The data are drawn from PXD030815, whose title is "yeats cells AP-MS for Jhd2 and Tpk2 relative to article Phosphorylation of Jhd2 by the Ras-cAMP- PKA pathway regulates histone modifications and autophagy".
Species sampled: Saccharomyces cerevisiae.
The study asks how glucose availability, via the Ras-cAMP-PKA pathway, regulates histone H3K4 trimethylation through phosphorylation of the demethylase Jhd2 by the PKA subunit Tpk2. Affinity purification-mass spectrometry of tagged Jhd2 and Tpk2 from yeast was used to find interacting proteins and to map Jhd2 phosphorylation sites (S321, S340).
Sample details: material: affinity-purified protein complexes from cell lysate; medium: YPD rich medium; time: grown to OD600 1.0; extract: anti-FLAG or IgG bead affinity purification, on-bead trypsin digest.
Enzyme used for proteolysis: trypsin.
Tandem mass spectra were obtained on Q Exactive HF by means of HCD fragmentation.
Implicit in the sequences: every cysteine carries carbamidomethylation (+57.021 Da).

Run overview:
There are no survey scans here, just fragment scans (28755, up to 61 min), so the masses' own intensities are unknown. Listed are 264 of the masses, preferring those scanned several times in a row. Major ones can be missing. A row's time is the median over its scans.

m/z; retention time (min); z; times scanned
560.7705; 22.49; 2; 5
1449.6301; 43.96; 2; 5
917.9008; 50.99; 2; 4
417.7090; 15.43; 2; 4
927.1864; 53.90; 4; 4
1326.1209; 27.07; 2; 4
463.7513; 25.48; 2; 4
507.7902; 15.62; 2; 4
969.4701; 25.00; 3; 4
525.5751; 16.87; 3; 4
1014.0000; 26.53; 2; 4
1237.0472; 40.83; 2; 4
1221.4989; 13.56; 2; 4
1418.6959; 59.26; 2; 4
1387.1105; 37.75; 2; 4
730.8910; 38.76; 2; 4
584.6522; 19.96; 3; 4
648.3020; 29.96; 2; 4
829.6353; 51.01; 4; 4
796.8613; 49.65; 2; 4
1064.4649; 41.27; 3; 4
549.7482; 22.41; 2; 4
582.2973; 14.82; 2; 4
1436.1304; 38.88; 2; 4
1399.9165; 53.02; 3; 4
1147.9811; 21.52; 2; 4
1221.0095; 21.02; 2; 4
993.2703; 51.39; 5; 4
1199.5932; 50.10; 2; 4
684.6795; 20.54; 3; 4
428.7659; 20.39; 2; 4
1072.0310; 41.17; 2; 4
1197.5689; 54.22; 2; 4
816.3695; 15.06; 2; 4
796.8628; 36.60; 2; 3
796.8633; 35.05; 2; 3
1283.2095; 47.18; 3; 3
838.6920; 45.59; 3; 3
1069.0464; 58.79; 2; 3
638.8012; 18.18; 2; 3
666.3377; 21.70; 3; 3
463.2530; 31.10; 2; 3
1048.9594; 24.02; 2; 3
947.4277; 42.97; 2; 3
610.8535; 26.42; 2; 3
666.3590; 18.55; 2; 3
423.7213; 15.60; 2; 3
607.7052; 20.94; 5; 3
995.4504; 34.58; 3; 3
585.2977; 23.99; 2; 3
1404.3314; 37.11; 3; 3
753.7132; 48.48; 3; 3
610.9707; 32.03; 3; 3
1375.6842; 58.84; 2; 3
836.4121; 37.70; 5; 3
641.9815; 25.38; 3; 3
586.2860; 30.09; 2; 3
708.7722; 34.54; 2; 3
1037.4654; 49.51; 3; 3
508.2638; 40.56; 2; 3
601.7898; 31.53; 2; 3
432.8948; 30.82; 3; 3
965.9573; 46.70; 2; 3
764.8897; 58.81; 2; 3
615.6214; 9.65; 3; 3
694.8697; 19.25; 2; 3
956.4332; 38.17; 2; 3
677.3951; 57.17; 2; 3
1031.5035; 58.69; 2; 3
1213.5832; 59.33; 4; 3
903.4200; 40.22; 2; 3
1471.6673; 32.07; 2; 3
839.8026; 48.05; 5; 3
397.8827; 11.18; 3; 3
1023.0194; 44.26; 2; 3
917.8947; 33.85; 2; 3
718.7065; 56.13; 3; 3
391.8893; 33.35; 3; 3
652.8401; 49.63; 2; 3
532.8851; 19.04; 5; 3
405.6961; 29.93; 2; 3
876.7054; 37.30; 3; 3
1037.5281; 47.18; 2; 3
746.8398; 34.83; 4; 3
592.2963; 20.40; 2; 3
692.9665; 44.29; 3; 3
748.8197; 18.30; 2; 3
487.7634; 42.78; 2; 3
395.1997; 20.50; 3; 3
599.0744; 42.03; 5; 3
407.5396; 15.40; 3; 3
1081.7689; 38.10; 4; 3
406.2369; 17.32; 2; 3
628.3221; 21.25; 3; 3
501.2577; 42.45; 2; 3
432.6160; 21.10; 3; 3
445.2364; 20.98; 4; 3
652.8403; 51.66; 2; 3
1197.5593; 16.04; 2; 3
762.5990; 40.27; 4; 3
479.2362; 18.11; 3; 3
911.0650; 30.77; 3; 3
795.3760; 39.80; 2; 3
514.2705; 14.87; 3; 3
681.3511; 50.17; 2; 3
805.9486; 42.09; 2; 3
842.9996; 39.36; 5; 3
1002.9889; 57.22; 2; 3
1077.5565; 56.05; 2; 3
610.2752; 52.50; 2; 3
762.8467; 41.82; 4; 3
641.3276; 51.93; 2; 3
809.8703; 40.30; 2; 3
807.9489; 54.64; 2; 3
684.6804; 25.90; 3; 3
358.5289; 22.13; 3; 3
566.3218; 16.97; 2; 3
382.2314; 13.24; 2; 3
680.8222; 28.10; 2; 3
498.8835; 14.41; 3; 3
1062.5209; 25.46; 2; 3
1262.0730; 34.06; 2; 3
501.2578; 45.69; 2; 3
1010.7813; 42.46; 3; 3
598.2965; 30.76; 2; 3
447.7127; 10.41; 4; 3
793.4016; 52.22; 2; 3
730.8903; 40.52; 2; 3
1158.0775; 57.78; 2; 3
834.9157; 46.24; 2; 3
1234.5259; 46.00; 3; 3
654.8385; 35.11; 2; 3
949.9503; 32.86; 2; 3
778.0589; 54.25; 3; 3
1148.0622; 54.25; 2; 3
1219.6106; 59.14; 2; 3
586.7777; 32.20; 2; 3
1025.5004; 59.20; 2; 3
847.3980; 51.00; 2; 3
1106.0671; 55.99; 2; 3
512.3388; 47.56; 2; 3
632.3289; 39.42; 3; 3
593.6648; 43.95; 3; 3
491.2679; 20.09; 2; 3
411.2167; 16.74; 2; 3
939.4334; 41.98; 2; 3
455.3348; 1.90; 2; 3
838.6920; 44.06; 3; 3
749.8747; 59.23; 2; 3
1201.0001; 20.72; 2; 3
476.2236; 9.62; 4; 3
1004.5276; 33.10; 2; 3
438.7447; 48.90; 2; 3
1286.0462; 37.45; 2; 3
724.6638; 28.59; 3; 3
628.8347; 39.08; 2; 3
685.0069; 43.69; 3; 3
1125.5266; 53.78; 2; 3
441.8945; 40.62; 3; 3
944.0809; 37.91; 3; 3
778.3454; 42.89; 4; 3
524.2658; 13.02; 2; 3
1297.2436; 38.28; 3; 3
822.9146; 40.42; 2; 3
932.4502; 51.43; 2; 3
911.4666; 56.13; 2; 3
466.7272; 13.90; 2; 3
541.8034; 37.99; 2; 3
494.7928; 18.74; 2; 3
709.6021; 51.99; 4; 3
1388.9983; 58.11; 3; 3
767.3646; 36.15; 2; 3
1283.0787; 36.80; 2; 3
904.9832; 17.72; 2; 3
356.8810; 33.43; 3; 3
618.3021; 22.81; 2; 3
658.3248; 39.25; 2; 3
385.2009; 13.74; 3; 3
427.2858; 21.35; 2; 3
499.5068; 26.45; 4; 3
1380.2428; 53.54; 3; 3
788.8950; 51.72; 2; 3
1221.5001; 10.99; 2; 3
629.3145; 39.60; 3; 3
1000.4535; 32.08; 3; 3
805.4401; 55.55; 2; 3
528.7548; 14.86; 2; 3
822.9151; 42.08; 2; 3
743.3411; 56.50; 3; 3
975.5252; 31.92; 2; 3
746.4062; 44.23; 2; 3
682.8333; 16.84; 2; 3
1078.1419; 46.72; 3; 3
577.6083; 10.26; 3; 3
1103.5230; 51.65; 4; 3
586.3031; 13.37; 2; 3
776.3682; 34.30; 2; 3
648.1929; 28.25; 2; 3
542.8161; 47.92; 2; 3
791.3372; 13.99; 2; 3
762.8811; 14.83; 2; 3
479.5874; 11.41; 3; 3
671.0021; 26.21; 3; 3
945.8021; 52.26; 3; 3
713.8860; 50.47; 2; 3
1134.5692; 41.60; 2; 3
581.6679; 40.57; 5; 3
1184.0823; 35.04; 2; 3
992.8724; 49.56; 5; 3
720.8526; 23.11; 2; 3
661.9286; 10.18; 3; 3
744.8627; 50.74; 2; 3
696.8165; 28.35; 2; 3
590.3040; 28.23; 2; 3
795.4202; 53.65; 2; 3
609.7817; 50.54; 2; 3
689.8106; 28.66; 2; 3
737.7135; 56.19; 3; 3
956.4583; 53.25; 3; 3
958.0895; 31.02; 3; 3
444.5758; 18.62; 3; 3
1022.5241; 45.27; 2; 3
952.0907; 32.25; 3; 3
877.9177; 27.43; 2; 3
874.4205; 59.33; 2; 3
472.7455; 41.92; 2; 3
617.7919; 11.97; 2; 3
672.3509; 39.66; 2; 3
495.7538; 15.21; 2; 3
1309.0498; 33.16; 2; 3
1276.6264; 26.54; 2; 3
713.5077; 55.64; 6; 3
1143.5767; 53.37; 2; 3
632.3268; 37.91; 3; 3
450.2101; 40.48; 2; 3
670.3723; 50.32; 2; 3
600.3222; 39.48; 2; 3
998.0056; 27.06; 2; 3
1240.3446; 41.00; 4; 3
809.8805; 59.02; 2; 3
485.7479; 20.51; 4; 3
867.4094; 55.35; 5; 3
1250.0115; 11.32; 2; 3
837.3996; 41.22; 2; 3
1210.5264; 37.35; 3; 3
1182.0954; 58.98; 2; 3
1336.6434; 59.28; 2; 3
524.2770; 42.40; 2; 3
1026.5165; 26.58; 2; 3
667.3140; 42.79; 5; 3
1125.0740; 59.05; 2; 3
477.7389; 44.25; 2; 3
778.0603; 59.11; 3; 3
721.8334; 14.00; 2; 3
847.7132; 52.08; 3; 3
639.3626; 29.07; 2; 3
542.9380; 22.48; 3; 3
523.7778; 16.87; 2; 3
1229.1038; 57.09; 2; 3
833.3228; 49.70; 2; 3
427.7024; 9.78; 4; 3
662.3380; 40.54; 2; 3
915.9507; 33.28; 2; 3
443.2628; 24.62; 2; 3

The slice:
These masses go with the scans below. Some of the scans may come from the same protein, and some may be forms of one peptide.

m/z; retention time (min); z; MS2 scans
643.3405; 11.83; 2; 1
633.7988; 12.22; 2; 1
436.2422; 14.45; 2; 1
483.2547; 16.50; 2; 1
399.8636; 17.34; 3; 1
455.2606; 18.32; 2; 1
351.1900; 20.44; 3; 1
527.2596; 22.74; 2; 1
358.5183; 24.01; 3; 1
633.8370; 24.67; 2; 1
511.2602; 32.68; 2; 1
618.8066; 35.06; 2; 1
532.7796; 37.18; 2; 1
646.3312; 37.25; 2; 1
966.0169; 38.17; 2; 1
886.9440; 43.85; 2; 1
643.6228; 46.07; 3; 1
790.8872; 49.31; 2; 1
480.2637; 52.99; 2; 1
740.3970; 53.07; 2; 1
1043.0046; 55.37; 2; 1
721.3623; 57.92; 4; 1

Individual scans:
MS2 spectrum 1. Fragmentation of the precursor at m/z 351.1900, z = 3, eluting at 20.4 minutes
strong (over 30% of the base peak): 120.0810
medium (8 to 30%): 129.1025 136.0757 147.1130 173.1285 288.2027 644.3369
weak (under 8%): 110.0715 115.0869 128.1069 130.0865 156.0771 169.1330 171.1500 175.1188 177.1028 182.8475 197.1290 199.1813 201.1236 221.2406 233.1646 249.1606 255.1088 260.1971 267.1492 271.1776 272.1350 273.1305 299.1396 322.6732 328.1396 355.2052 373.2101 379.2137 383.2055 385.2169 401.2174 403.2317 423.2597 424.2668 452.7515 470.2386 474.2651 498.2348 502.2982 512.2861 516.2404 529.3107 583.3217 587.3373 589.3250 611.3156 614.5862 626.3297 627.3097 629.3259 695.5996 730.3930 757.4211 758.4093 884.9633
Peak labels: y1 +K 147.1130, y3 +PE 373.2101, y4 +R 529.3107, y5 +D 644.3369, y5^2 322.6732, y6 +I 757.4211, y6^2 379.2137, y7^2 +F 452.7515, y1-18 129.1025, y1-17 130.0865, y4-17 512.2861, y5-18 626.3297, y5-17 627.3097, a2 267.1492, int. DR 272.1350, int. RPE 383.2055, int. IDR 385.2169, int. DRPE 498.2348, imm(F) 120.0810
Suggested sequence: FFIDRPEK (99%)
Protein: Tyrosine--tRNA ligase, cytoplasmic (TYS1, P36421)

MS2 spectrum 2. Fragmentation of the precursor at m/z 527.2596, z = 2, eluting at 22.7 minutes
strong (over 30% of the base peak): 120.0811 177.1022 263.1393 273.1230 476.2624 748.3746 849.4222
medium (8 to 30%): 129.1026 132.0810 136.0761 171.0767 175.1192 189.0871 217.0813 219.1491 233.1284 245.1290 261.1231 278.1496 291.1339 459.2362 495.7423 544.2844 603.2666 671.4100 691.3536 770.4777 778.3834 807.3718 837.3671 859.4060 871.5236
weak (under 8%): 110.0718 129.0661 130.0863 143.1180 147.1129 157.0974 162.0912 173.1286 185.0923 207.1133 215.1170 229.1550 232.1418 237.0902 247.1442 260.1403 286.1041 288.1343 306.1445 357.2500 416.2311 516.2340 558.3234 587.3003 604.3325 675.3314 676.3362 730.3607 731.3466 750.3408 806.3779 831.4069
Peak labels: y1 +K 147.1129, y5 604.3325, y7 +GS 748.3746, y8 +T 849.4222, b3 +GFT 306.1445, b7 691.3536, b8 +S 778.3834, y1-18 129.1026, y1-17 130.0863, y5-17 587.3003, y7-18 730.3607, y7-17 731.3466, y8-18 831.4069, b3-18 288.1343, a2 177.1022, a3 278.1496, imm(F) 120.0811
Suggested sequence: GFTGSLQSEK (90%)
Protein: Ran-specific GTPase-activating protein 2 (YRB2, P40517)

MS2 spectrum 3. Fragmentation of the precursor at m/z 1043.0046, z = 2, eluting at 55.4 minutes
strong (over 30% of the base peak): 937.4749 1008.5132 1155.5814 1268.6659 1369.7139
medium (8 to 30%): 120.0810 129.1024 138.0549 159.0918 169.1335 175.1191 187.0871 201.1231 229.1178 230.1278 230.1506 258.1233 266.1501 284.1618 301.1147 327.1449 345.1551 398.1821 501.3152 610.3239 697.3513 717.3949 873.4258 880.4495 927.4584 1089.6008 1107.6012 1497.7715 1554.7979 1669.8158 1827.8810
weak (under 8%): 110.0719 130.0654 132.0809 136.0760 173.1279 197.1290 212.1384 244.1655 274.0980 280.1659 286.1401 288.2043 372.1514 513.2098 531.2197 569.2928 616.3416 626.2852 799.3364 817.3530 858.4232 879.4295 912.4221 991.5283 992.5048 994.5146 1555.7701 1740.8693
Peak labels: y1 +R 175.1191, y2 +I 288.2043, y4 +NV 501.3152, y5 +D 616.3416, y6 +T 717.3949, y7 +Y 880.4495, y8 +G 937.4749, y9 +A 1008.5132, y10 +F 1155.5814, y11 +L 1268.6659, y12 +T 1369.7139, y13 +Q 1497.7715, y14 +G 1554.7979, y15 +D 1669.8158, y16 +A 1740.8693, y17 +S 1827.8810, b2 +AW 258.1233, b3 +S 345.1551, b5 +AD 531.2197, b8 +GQT 817.3530, y10-18^2 569.2928, b3-18 327.1449, b4-18 398.1821, b5-18 513.2098, b8-18 799.3364, b9-18 912.4221, a2 230.1278, int. DGQ 301.1147, int. ADGQ 372.1514, imm(F) 120.0810, imm(Y) 136.0760, imm(W) 159.0918
Suggested sequence: AWSADGQTLFAGYTDNVIR (99%)
Protein: Small ribosomal subunit protein RACK1 (ASC1, P38011)

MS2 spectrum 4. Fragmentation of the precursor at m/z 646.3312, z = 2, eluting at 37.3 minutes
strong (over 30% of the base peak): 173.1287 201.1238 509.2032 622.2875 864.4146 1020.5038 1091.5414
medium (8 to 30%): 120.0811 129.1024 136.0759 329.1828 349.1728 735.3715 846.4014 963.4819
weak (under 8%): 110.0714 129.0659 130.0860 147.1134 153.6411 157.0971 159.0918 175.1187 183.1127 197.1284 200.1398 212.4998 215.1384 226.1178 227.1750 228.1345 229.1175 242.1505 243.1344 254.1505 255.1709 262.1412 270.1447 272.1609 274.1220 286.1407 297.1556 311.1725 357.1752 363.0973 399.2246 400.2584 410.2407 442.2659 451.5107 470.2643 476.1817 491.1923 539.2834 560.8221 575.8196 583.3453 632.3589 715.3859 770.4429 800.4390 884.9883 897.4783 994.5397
Peak labels: y1 +K 147.1134, y2 +D 262.1412, y3 +S 349.1728, y4 +C 509.2032, y5 +L 622.2875, y6 +I 735.3715, y7 +E 864.4146, y8 +V 963.4819, y9 +G 1020.5038, y10 +A 1091.5414, b2 +SL 201.1238, b3 +A 272.1609, b4 +G 329.1828, y1-18 129.1024, y1-17 130.0860, y4-18 491.1923, y7-18 846.4014, b2-18 183.1127, b3-18 254.1505, b4-18 311.1725, b5-18 410.2407, b6-18 539.2834, a2 173.1287, int. AG 129.0659, int. GV 157.0971, int. EI-28 215.1384, int. IL 227.1750, int. AGV 228.1345, int. VE 229.1175, int. LAG 242.1505, int. EI 243.1344, int. LC 274.1220, int. GVE 286.1407, int. AGVE 357.1752, int. CSD 363.0973, int. GVEI 399.2246, int. LCSD 476.1817
Suggested sequence: SLAGVEILCSDK (99%)
Protein: Plasma membrane ATPase 1 (PMA1, P05030) (or a close relative)

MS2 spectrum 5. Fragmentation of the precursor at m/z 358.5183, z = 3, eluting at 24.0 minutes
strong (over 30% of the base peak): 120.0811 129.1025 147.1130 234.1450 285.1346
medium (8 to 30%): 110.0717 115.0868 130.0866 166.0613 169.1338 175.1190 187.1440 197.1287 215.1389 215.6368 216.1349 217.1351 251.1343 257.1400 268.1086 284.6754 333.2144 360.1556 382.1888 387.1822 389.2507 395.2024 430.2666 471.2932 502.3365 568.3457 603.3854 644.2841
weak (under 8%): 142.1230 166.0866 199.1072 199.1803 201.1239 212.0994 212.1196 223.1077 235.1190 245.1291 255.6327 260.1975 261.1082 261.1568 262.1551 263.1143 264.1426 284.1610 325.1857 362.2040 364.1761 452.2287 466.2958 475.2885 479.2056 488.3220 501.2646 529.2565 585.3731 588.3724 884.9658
Peak labels: y1 +K 147.1130, y2 +S 234.1450, y3 +V 333.2144, y4 +P 430.2666, y4^2 215.6368, b2 +FH 285.1346, b3 +P 382.1888, b4 +F 529.2565, b5 +D 644.2841, y1-18 129.1025, y1-17 130.0866, y2-18 216.1349, y5-18^2 264.1426, b3-18 364.1761, a2 257.1400, a4 501.2646, int. PV-28 169.1338, int. PV 197.1287, int. PF-28 217.1351, int. HP 235.1190, int. PF 245.1291, int. PVS 284.1610, int. PFD 360.1556, imm(H) 110.0717, imm(F) 120.0811
Suggested sequence: FHPFDPVSK (99%)
Protein: Plasma membrane ATPase 1 (PMA1, P05030) (or a close relative)

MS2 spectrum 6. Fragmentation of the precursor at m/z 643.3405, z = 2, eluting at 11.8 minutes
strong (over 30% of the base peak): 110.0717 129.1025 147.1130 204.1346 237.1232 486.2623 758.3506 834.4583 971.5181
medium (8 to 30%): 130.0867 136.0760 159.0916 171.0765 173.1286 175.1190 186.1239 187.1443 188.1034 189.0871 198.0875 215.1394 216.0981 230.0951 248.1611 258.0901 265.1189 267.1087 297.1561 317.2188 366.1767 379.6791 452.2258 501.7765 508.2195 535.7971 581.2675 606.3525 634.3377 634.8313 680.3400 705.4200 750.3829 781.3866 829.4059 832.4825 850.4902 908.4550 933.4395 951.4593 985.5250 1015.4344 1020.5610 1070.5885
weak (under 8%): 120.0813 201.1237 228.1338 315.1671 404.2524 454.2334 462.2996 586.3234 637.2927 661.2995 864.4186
Peak labels: y1 +K 147.1130, y2 +G 204.1346, y3 +I 317.2188, y4 +S 404.2524, y6 +TT 606.3525, y7 +V 705.4200, y8 +E 834.4583, y9 +H 971.5181, y9^2 486.2623, y10 +V 1070.5885, y10^2 535.7971, y11^2 +T 586.3234, b2 +NT 216.0981, b3 +V 315.1671, b4 +H 452.2258, b5 +E 581.2675, b6 +V 680.3400, b7 +T 781.3866, y1-18 129.1025, y1-17 130.0867, y2-18 186.1239, b2-18 198.0875, b3-18 297.1561, b8-18 864.4186, b9-18 951.4593, a2 188.1034, precursor-18^2 634.3377, precursor-17^2 634.8313, int. TS-18 171.0765, int. TV-28 173.1286, int. TS 189.0871, int. TV 201.1237, int. HE 267.1087, int. VHE 366.1767, imm(H) 110.0717
Suggested sequence: NTVHEVTTSIGK (99%)
Protein: Glycogen [starch] synthase isoform 2 (GSY2, P27472)

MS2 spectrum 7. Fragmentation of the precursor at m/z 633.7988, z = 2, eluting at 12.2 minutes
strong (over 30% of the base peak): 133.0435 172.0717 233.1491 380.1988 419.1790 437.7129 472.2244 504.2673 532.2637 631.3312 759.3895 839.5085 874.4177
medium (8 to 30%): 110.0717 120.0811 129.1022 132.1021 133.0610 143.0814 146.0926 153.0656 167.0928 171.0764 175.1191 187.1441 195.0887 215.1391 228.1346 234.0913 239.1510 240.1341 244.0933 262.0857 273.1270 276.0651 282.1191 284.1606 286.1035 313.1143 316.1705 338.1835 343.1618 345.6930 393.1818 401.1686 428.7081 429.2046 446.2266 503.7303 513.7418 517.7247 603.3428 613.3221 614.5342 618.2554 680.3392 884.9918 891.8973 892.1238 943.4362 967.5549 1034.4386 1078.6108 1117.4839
Peak labels: y1 +L 132.1021, y2 +T 233.1491, y3 +C 393.1818, b2 +GH 195.0887, b3 +S 282.1191, b4 +H 419.1790, b5 +I 532.2637, b6 +V 631.3312, b6^2 316.1705, b7 +Q 759.3895, b7^2 380.1988, b8 +D 874.4177, b8^2 437.7129, b9 +C 1034.4386, b9^2 517.7247, y2-18 215.1391, y5-18 618.2554, b4-18 401.1686, b6-18 613.3221, b8-18^2 428.7081, b10-18 1117.4839, a2 167.0928, a5 504.2673, int. VQ 228.1346, int. CT-28 234.0913, int. QD 244.0933, int. CT 262.0857, int. DC 276.0651, int. SHI 338.1835, int. VQD 343.1618, imm(H) 110.0717, imm(C(cam)) 133.0435
Suggested sequence: GHSHIVQDCTL (99%)
Protein: Small ribosomal subunit protein RACK1 (ASC1, P38011)

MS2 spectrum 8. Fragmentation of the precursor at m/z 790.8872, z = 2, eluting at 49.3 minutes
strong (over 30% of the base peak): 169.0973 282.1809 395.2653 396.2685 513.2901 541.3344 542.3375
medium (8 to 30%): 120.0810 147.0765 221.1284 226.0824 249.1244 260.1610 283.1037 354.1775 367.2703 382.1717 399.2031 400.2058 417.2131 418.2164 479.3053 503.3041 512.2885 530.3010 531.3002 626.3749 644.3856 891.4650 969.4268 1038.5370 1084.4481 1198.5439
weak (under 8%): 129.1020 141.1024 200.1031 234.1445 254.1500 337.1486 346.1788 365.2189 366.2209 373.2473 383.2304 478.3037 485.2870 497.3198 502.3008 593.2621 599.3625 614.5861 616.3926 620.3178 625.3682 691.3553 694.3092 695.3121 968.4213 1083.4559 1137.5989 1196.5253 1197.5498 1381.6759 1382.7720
Peak labels: y5 620.3178, y6 +A 691.3553, y8 +SL 891.4650, y9 +F 1038.5370, y10 +V 1137.5989, y12 +DE 1381.6759, b2 +AQ 200.1031, imm(F) 120.0810
Suggested sequence: AQDEVFSLAFSPNR (75%); or none of these (25%)
Protein: Small ribosomal subunit protein RACK1 (ASC1, P38011), if the peptide is right

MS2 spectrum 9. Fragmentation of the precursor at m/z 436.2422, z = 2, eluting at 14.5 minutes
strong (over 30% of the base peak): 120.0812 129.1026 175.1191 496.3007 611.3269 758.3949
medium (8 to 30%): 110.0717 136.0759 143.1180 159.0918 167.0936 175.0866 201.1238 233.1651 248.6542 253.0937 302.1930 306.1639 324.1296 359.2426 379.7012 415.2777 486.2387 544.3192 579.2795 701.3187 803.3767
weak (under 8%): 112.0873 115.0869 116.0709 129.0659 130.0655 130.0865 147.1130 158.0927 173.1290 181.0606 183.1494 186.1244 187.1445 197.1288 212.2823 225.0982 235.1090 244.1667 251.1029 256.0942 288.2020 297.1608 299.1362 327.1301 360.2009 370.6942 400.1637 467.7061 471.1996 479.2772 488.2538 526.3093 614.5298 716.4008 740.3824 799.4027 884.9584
Peak labels: y1 +R 175.1191, y2 +I 288.2020, y3 +A 359.2426, y4 +H 496.3007, y4^2 248.6542, y5 +D 611.3269, y5^2 306.1639, y6 +F 758.3949, y6^2 379.7012, y1-17 158.0927, y4-17 479.2772, y5-18^2 297.1608, y6-18 740.3824, y6-18^2 370.6942, a2 233.1651, int. DH-28 225.0982, int. DH 253.0937, int. DHA 324.1296, int. FDH 400.1637, int. FDHA 471.1996, imm(H) 110.0717, imm(R-17) 112.0873, imm(F) 120.0812
Suggested sequence: IFDHAIR (99%)
Protein: Glycogen [starch] synthase isoform 2 (GSY2, P27472)

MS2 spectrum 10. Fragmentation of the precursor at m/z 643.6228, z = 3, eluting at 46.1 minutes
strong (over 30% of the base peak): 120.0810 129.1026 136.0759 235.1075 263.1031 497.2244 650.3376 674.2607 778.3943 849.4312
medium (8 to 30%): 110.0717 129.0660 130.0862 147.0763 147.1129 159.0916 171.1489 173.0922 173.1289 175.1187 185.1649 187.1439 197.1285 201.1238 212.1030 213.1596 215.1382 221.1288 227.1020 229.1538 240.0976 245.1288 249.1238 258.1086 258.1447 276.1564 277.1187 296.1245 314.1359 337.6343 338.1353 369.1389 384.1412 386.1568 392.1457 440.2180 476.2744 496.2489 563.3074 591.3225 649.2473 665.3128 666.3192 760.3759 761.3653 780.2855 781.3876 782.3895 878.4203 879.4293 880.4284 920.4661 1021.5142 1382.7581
Peak labels: y1 +K 147.1129, y2 +E 276.1564, y4 +SI 476.2744, y5 +S 563.3074, y6 +S 650.3376, y7 +Q 778.3943, y8 +A 849.4312, y9 +A 920.4661, y10 +T 1021.5142, b2 +DF 263.1031, b3 +E 392.1457, b5 +QE 649.2473, b6 +M 780.2855, y1-18 129.1026, y1-17 130.0862, y2-18 258.1447, y7-18 760.3759, y7-17 761.3653, a2 235.1075, int. TA 173.0922, int. SI-28 173.1289, int. SI 201.1238, int. EQ-18 240.0976, int. FE-28 249.1238, int. EQ 258.1086, int. FE 277.1187, imm(F) 120.0810
Suggested sequence: DFEQEMQTAAQSSSIEK (99%)
Protein: Actin (ACT1, P60010)

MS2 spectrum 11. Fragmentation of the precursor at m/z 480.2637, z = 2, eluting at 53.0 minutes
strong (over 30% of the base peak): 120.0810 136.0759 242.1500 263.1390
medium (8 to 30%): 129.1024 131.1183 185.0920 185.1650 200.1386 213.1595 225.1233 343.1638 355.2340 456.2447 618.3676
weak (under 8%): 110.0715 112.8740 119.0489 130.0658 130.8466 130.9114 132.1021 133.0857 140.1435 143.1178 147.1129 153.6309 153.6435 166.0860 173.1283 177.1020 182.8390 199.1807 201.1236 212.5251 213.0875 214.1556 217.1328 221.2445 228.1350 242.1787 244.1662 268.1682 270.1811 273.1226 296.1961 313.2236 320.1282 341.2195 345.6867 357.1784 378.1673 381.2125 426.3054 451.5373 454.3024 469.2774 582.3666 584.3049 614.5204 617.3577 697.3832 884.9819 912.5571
Peak labels: y1 +F 166.0860, y2 +P 263.1390, y3 +D 378.1673, b2 +IQ 242.1500, b3 +I 355.2340, b4 +V 454.3024, b6 +GA 582.3666, b7 +D 697.3832, b2-17 225.1233, a2 214.1556, a4 426.3054, int. DP-28 185.0920, int. IV-28 185.1650, int. DP 213.0875, int. IV 213.1595, int. VGA 228.1350, int. IVG 270.1811, int. QIV 341.2195, int. VGAD 343.1638, imm(F) 120.0810
Suggested sequence: IQIVGADPF (99%)
Protein: Cystathionine beta-synthase (CYS4, P32582)

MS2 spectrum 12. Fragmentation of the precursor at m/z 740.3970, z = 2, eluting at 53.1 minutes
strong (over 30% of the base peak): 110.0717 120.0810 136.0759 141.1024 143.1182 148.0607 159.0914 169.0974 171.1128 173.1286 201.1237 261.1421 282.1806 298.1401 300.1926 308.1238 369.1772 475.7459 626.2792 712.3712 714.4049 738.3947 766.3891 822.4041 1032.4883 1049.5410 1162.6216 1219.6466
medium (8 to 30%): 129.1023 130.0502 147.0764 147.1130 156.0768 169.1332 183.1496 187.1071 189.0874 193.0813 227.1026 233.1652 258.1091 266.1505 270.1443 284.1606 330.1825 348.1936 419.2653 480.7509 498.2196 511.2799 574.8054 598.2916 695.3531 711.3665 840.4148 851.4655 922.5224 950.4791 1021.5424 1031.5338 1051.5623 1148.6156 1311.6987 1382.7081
Peak labels: y1 +E 148.0607, y2 +L 261.1421, y7 714.4049, y8 +H 851.4655, y12 1311.6987, b2 +AP 169.0974, b3 +E 298.1401, b4 +A 369.1772, b7 +LFH 766.3891, b9 +PS 950.4791, b9^2 475.7459, b10 +V 1049.5410, b11 +L 1162.6216, b12 +G 1219.6466, y1-18 130.0502, b10-18 1031.5338, a2 141.1024, a3 270.1443, a7 738.3947, a10 1021.5424, int. PSV-18 266.1505, int. SVL-18 282.1806, int. PSV 284.1606, int. SVL 300.1926, int. PEALFH 695.3531, imm(H) 110.0717, imm(F) 120.0810
Suggested sequence: APEALFHPSVLGLE (99%)
Protein: Actin (ACT1, P60010)

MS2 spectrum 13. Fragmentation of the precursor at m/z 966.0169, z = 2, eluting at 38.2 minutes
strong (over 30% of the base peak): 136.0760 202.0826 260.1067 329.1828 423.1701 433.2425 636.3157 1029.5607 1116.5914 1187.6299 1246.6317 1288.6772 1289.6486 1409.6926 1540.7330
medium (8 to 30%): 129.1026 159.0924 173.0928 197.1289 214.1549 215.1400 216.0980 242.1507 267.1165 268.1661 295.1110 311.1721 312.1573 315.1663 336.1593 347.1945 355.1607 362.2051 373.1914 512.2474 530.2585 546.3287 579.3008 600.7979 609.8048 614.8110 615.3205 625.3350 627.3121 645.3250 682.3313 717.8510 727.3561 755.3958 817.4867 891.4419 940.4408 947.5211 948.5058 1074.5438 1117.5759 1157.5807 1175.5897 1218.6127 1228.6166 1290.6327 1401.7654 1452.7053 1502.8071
Peak labels: y4 362.2051, y5 +A 433.2425, y6 +I 546.3287, y9 +GTL 817.4867, y11 +PD 1029.5607, y12 +S 1116.5914, y13 +A 1187.6299, y14 +T 1288.6772, y15 +L 1401.7654, y16 +T 1502.8071, b2 +SN 202.0826, b3 +I 315.1663, b5 +NT 530.2585, y1-18 129.1026, b5-18 512.2474, b6-18 625.3350, b7-17 727.3561, int. SAG 216.0980, int. INT-18 311.1721, int. INT 329.1828
Suggested sequence: SNINTLTASPDGTLIASAGK (90%)
Protein: Small ribosomal subunit protein RACK1 (ASC1, P38011)

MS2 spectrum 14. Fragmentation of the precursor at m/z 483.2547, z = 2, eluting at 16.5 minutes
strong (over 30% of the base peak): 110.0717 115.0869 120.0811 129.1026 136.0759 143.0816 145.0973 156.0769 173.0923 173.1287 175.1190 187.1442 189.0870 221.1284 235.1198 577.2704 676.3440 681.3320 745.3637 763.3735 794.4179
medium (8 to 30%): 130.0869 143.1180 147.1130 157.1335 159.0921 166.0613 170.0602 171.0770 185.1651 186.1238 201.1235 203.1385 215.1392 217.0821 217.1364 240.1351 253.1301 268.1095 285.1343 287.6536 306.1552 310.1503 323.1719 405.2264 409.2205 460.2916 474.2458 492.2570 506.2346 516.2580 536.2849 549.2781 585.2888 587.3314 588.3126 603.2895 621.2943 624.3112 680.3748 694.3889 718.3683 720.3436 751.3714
Peak labels: y2 +LA 203.1385, y7 694.3889, b2 +AA 143.0816, b5 +EPH 506.2346, b6 +A 577.2704, b7 +V 676.3440, b8 +S 763.3735, b8-18 745.3637, a2 115.0869, a6 549.2781, precursor-18^2 474.2458, int. PHA 306.1552, int. PHAV 405.2264, int. PHAVS 492.2570, imm(H) 110.0717
Suggested sequence: AAEPHAVSLA (99%)
Protein: Small ribosomal subunit protein RACK1 (ASC1, P38011)

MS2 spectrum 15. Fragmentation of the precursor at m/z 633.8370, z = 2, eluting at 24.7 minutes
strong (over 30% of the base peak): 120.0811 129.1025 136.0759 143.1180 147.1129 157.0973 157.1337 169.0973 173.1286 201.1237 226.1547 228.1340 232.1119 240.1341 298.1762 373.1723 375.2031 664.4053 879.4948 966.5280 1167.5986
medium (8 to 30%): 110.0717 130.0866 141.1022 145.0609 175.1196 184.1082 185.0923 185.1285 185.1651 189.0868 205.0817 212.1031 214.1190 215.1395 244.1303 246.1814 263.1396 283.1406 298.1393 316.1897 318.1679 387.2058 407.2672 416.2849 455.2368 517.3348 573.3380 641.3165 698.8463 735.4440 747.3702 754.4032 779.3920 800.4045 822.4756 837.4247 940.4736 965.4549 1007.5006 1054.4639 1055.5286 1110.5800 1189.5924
Peak labels: y1 +K 147.1129, y2 +V 246.1814, y4 +AV 416.2849, y5 +T 517.3348, y6 +F 664.4053, y7 +A 735.4440, y8 +S 822.4756, y9 +G 879.4948, y10 +S 966.5280, y12 +GS 1110.5800, y13 +G 1167.5986, b2 +VG 157.0973, b3 +G 214.1190, y1-17 130.0866, b4-18 283.1406, a2 129.1025, imm(F) 120.0811
Suggested sequence: VGGSSGSAFTAVVK (99%)
Protein: Cystathionine beta-synthase (CYS4, P32582)

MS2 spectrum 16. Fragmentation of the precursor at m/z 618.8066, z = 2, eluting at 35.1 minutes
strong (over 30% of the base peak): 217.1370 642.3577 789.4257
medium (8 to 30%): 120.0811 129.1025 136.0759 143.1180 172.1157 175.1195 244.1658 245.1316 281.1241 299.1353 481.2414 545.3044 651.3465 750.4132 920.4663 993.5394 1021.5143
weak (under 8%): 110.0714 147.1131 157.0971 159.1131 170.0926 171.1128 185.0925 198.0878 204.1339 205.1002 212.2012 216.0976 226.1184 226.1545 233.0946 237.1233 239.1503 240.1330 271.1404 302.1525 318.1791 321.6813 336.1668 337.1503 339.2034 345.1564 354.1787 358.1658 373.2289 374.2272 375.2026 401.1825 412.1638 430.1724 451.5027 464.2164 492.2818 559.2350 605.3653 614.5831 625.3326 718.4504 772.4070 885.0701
Peak labels: y1 +R 175.1195, y3 +AE 375.2026, y5 +GI 545.3044, y6 +P 642.3577, y6^2 321.6813, y7 +F 789.4257, y8 +M 920.4663, y9 +T 1021.5143, b3 +GGT 216.0976, y6-17 625.3326, b3-18 198.0878, b4-18 299.1353, b5-18 430.1724, int. GI-28 143.1180, int. GI 171.1128, int. TM-28 205.1002, int. TM 233.0946, int. FPG 302.1525, int. PGIA 339.2034, imm(F) 120.0811
Suggested sequence: GGTTMFPGIAER (99%)
Protein: Actin (ACT1, P60010)

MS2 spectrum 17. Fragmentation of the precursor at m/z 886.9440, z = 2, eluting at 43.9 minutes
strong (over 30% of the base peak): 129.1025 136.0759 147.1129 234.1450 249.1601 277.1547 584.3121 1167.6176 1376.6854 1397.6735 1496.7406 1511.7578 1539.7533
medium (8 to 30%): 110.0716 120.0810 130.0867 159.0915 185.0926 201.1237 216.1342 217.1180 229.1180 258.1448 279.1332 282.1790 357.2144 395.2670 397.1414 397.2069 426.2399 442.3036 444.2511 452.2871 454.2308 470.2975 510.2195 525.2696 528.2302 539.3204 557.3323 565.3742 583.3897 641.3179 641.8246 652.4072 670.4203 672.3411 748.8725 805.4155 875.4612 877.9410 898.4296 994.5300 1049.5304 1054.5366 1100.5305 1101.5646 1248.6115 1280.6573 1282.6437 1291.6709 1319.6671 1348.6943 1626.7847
Peak labels: y1 +K 147.1129, y2 +S 234.1450, y3 +Y 397.2069, y4 +G 454.2308, y5 +A 525.2696, y6 +F 672.3411, y8 +PE 898.4296, y9 +R 1054.5366, y10 +L 1167.6176, y10^2 584.3121, y11 +D 1282.6437, y11^2 641.8246, y12 +D 1397.6735, y13 +V 1496.7406, y13^2 748.8725, y14^2 +L 805.4155, b2 +YL 277.1547, b7 875.4612, b9 +PE 1101.5646, b11 +FA 1319.6671, b12 +G 1376.6854, b13 +Y 1539.7533, b14 +S 1626.7847, y1-18 129.1025, y1-17 130.0867, y2-18 216.1342, y2-17 217.1180, a2 249.1601, a11 1291.6709, a12 1348.6943, a13 1511.7578, precursor-18^2 877.9410, int. DL-28 201.1237, int. DL 229.1180, imm(F) 120.0810, imm(Y) 136.0759
Suggested sequence: YLVDDLRPEFAGYSK (99%)
Protein: Small ribosomal subunit protein RACK1 (ASC1, P38011)

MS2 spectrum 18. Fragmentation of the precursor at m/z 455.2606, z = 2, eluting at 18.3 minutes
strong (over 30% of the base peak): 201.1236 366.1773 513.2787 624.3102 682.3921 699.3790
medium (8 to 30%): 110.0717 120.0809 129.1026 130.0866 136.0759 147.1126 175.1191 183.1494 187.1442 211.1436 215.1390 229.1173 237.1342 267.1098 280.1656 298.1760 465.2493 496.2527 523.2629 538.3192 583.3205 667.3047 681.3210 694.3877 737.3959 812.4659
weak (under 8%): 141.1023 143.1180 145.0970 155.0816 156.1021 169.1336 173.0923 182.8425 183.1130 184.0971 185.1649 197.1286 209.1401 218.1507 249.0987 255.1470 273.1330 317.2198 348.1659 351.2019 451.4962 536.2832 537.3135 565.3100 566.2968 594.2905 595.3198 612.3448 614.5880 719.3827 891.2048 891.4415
Peak labels: y1 +R 175.1191, y5 513.2787, y6 +V 612.3448, y7 +S 699.3790, y8 +L 812.4659, b2 +PL 211.1436, b3 +S 298.1760, y2-17 255.1470, y5-17 496.2527, y6-17 595.3198, b3-18 280.1656, a2 183.1494
Suggested sequence: PLSVPGSPR (99%)
Protein: Glycogen [starch] synthase isoform 2 (GSY2, P27472)

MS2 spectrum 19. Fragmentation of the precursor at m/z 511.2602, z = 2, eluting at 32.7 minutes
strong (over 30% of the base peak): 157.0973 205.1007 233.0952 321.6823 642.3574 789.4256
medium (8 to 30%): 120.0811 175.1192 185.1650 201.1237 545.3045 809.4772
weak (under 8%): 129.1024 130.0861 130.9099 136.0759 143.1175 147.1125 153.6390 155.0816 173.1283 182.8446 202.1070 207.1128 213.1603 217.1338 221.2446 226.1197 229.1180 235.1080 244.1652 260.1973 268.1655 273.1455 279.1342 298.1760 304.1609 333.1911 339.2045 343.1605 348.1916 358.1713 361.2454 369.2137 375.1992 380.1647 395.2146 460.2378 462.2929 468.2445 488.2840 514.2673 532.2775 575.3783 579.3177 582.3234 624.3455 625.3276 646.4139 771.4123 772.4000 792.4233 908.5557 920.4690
Compared with scan 16, this peptide measures about 215.09 Da lighter. Shared peaks include that scan's y1, y3, y5, y6, y6^2, y7 and y8.
Peak labels: y1 +R 175.1192, y2 +E 304.1609, y3 +A 375.1992, y4 +I 488.2840, y5 +G 545.3045, y6 +P 642.3574, y6^2 321.6823, y7 +F 789.4256, y7^2 395.2146, y8 +M 920.4690, b2 +TM 233.0952, b3 +F 380.1647, y3-17 358.1713, y6-18 624.3455, y6-17 625.3276, y7-18 771.4123, y7-17 772.4000, a2 205.1007, int. PG 155.0816, int. PGI 268.1655, int. PGIA 339.2045, int. PGIAE 468.2445, imm(F) 120.0811
Suggested sequence: TMFPGIAER (99%)
Protein: Actin (ACT1, P60010)

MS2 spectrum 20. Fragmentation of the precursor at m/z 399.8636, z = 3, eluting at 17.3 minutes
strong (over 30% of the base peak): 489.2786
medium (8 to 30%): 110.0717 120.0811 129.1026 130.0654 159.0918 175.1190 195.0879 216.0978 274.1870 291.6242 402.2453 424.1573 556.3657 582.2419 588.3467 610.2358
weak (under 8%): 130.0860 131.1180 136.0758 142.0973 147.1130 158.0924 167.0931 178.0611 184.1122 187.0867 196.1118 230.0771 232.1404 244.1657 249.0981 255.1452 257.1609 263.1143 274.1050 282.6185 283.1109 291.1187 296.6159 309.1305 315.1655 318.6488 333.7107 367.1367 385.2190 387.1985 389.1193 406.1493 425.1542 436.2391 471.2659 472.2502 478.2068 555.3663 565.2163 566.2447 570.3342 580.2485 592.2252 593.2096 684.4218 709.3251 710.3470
Peak labels: y1 +R 175.1190, y2 +V 274.1870, y3 +Q 402.2453, y4 +S 489.2786, y5 +V 588.3467, b2 +GH 195.0879, b3 +N 309.1305, b4 +D 424.1573, b5 +W 610.2358, y1-17 158.0924, y2-17 257.1609, y3-17 385.2190, y4-18 471.2659, y4-17 472.2502, y5-18 570.3342, b3-18 291.1187, b4-18 406.1493, b5-18 592.2252, b5-17 593.2096, b5-18^2 296.6159, a2 167.0931, a5 582.2419, int. SQ 216.0978, int. ND 230.0771, int. VSQ 315.1655, int. HND 367.1367, imm(H) 110.0717, imm(W) 159.0918
Suggested sequence: GHNDWVSQVR (99%)
Protein: Small ribosomal subunit protein RACK1 (ASC1, P38011)

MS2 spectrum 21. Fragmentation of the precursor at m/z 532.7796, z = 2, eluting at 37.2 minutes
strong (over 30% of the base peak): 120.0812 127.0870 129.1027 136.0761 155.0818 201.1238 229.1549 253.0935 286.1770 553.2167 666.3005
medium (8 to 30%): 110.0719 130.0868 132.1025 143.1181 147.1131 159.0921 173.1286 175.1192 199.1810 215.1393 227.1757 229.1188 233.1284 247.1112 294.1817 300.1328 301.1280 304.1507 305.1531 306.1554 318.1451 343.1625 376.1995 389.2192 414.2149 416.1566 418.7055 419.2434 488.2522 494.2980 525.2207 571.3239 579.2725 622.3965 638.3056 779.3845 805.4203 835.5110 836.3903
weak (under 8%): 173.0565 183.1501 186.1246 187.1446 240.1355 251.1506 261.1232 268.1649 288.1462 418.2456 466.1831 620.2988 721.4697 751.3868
Peak labels: y1 +L 132.1025, y2 +P 229.1549, y3 +G 286.1770, b2 +DH 253.0935, b3 +Y 416.1566, b4 +H 553.2167, b5 +L 666.3005, b6 +I 779.3845, b7^2 +G 418.7055, y3-18 268.1649, a4 525.2207, a5 638.3056, a6 751.3868, int. YHL 414.2149, imm(H) 110.0719, imm(Y) 136.0761
Suggested sequence: DHYHLIGPL (99%)
Protein: Glycogen [starch] synthase isoform 2 (GSY2, P27472)

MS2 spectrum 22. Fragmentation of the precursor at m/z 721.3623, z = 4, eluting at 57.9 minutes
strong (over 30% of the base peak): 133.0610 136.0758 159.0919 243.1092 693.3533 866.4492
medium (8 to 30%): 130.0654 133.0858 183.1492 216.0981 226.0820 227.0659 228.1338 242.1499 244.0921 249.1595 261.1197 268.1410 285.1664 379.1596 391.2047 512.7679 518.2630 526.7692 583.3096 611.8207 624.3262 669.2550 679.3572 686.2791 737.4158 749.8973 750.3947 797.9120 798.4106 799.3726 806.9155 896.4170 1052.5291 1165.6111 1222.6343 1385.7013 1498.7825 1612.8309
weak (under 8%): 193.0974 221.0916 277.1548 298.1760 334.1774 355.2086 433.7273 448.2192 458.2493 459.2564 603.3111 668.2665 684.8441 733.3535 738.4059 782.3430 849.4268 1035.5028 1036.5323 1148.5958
Peak labels: b2 +QR 285.1664, b6 624.3262, b8 +LE 866.4492, b8^2 433.7273, b9 +W 1052.5291, b9^2 526.7692, b10 +I 1165.6111, b10^2 583.3096, b11 +G 1222.6343, b11^2 611.8207, b12 +Y 1385.7013, b12^2 693.3533, b13 +I 1498.7825, b13^2 749.8973, b14 +N 1612.8309, b14^2 806.9155, b2-17 268.1410, b8-17 849.4268, b9-17 1035.5028, b10-17 1148.5958, b11-17^2 603.3111, b12-17^2 684.8441, b14-18^2 797.9120, b14-17^2 798.4106, int. GY-28 193.0974, int. NE-28 216.0981, int. GY 221.0916, int. NE-18 226.0820, int. IN 228.1338, int. GQG 243.1092, int. NE 244.0921, int. YI-28 249.1595, int. YI 277.1548, int. IGY 334.1774, int. GYIN 448.2192, imm(Y) 136.0758, imm(W) 159.0919, b13^2 13C 750.3947
Suggested sequence: QRPGQGLEWIGYINPGNGYTKYNEK (90%)

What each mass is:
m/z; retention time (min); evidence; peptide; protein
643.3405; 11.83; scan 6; NTVHEVTTSIGK; GSY2
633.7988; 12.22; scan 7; GHSHIVQDCTL; ASC1
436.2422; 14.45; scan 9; IFDHAIR; GSY2
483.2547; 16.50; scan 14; AAEPHAVSLA; ASC1
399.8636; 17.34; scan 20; GHNDWVSQVR; ASC1
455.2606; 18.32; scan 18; PLSVPGSPR; GSY2
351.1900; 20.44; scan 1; FFIDRPEK; TYS1
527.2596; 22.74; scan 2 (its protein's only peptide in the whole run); GFTGSLQSEK; YRB2 (rests on one peptide)
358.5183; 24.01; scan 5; FHPFDPVSK; PMA1 (or a close relative)
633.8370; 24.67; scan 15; VGGSSGSAFTAVVK; CYS4
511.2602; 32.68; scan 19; TMFPGIAER; ACT1
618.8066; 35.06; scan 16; GGTTMFPGIAER; ACT1
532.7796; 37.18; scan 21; DHYHLIGPL; GSY2
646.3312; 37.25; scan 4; SLAGVEILCSDK; PMA1 (or a close relative)
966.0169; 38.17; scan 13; SNINTLTASPDGTLIASAGK; ASC1
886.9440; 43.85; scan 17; YLVDDLRPEFAGYSK; ASC1
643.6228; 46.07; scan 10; DFEQEMQTAAQSSSIEK; ACT1
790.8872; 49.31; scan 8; AQDEVFSLAFSPNR (uncertain); ASC1, if the peptide is right
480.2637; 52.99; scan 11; IQIVGADPF; CYS4
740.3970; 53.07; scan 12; APEALFHPSVLGLE; ACT1
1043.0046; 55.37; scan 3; AWSADGQTLFAGYTDNVIR; ASC1
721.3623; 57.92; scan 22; QRPGQGLEWIGYINPGNGYTKYNEK; -

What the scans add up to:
- Scans 3, 7, 13, 14, 17 and 20: 6 peptides of Small ribosomal subunit protein RACK1 (ASC1, P38011). These scans cover residues 63-73, 146-155, 197-216 and 269-311 of its 319 residues. Scan 8 may belong here too.
- Scans 4 and 5: 2 peptides of Plasma membrane ATPase 1 (PMA1, P05030). These scans cover residues 368-379 and 448-456 of its 918 residues. Each could also come from a close relative.
- Scans 6, 9, 18 and 21: 4 peptides of Glycogen [starch] synthase isoform 2 (GSY2, P27472). These scans cover residues 41-49, 380-391, 393-399 and 649-657 of its 705 residues.
- Scans 10, 12, 16 and 19: 4 peptides of Actin (ACT1, P60010). These scans cover residues 222-238, 257-270 and 301-312 of its 375 residues.
- Scans 11 and 15: 2 peptides of Cystathionine beta-synthase (CYS4, P32582). These scans cover residues 215-223 and 286-299 of its 507 residues.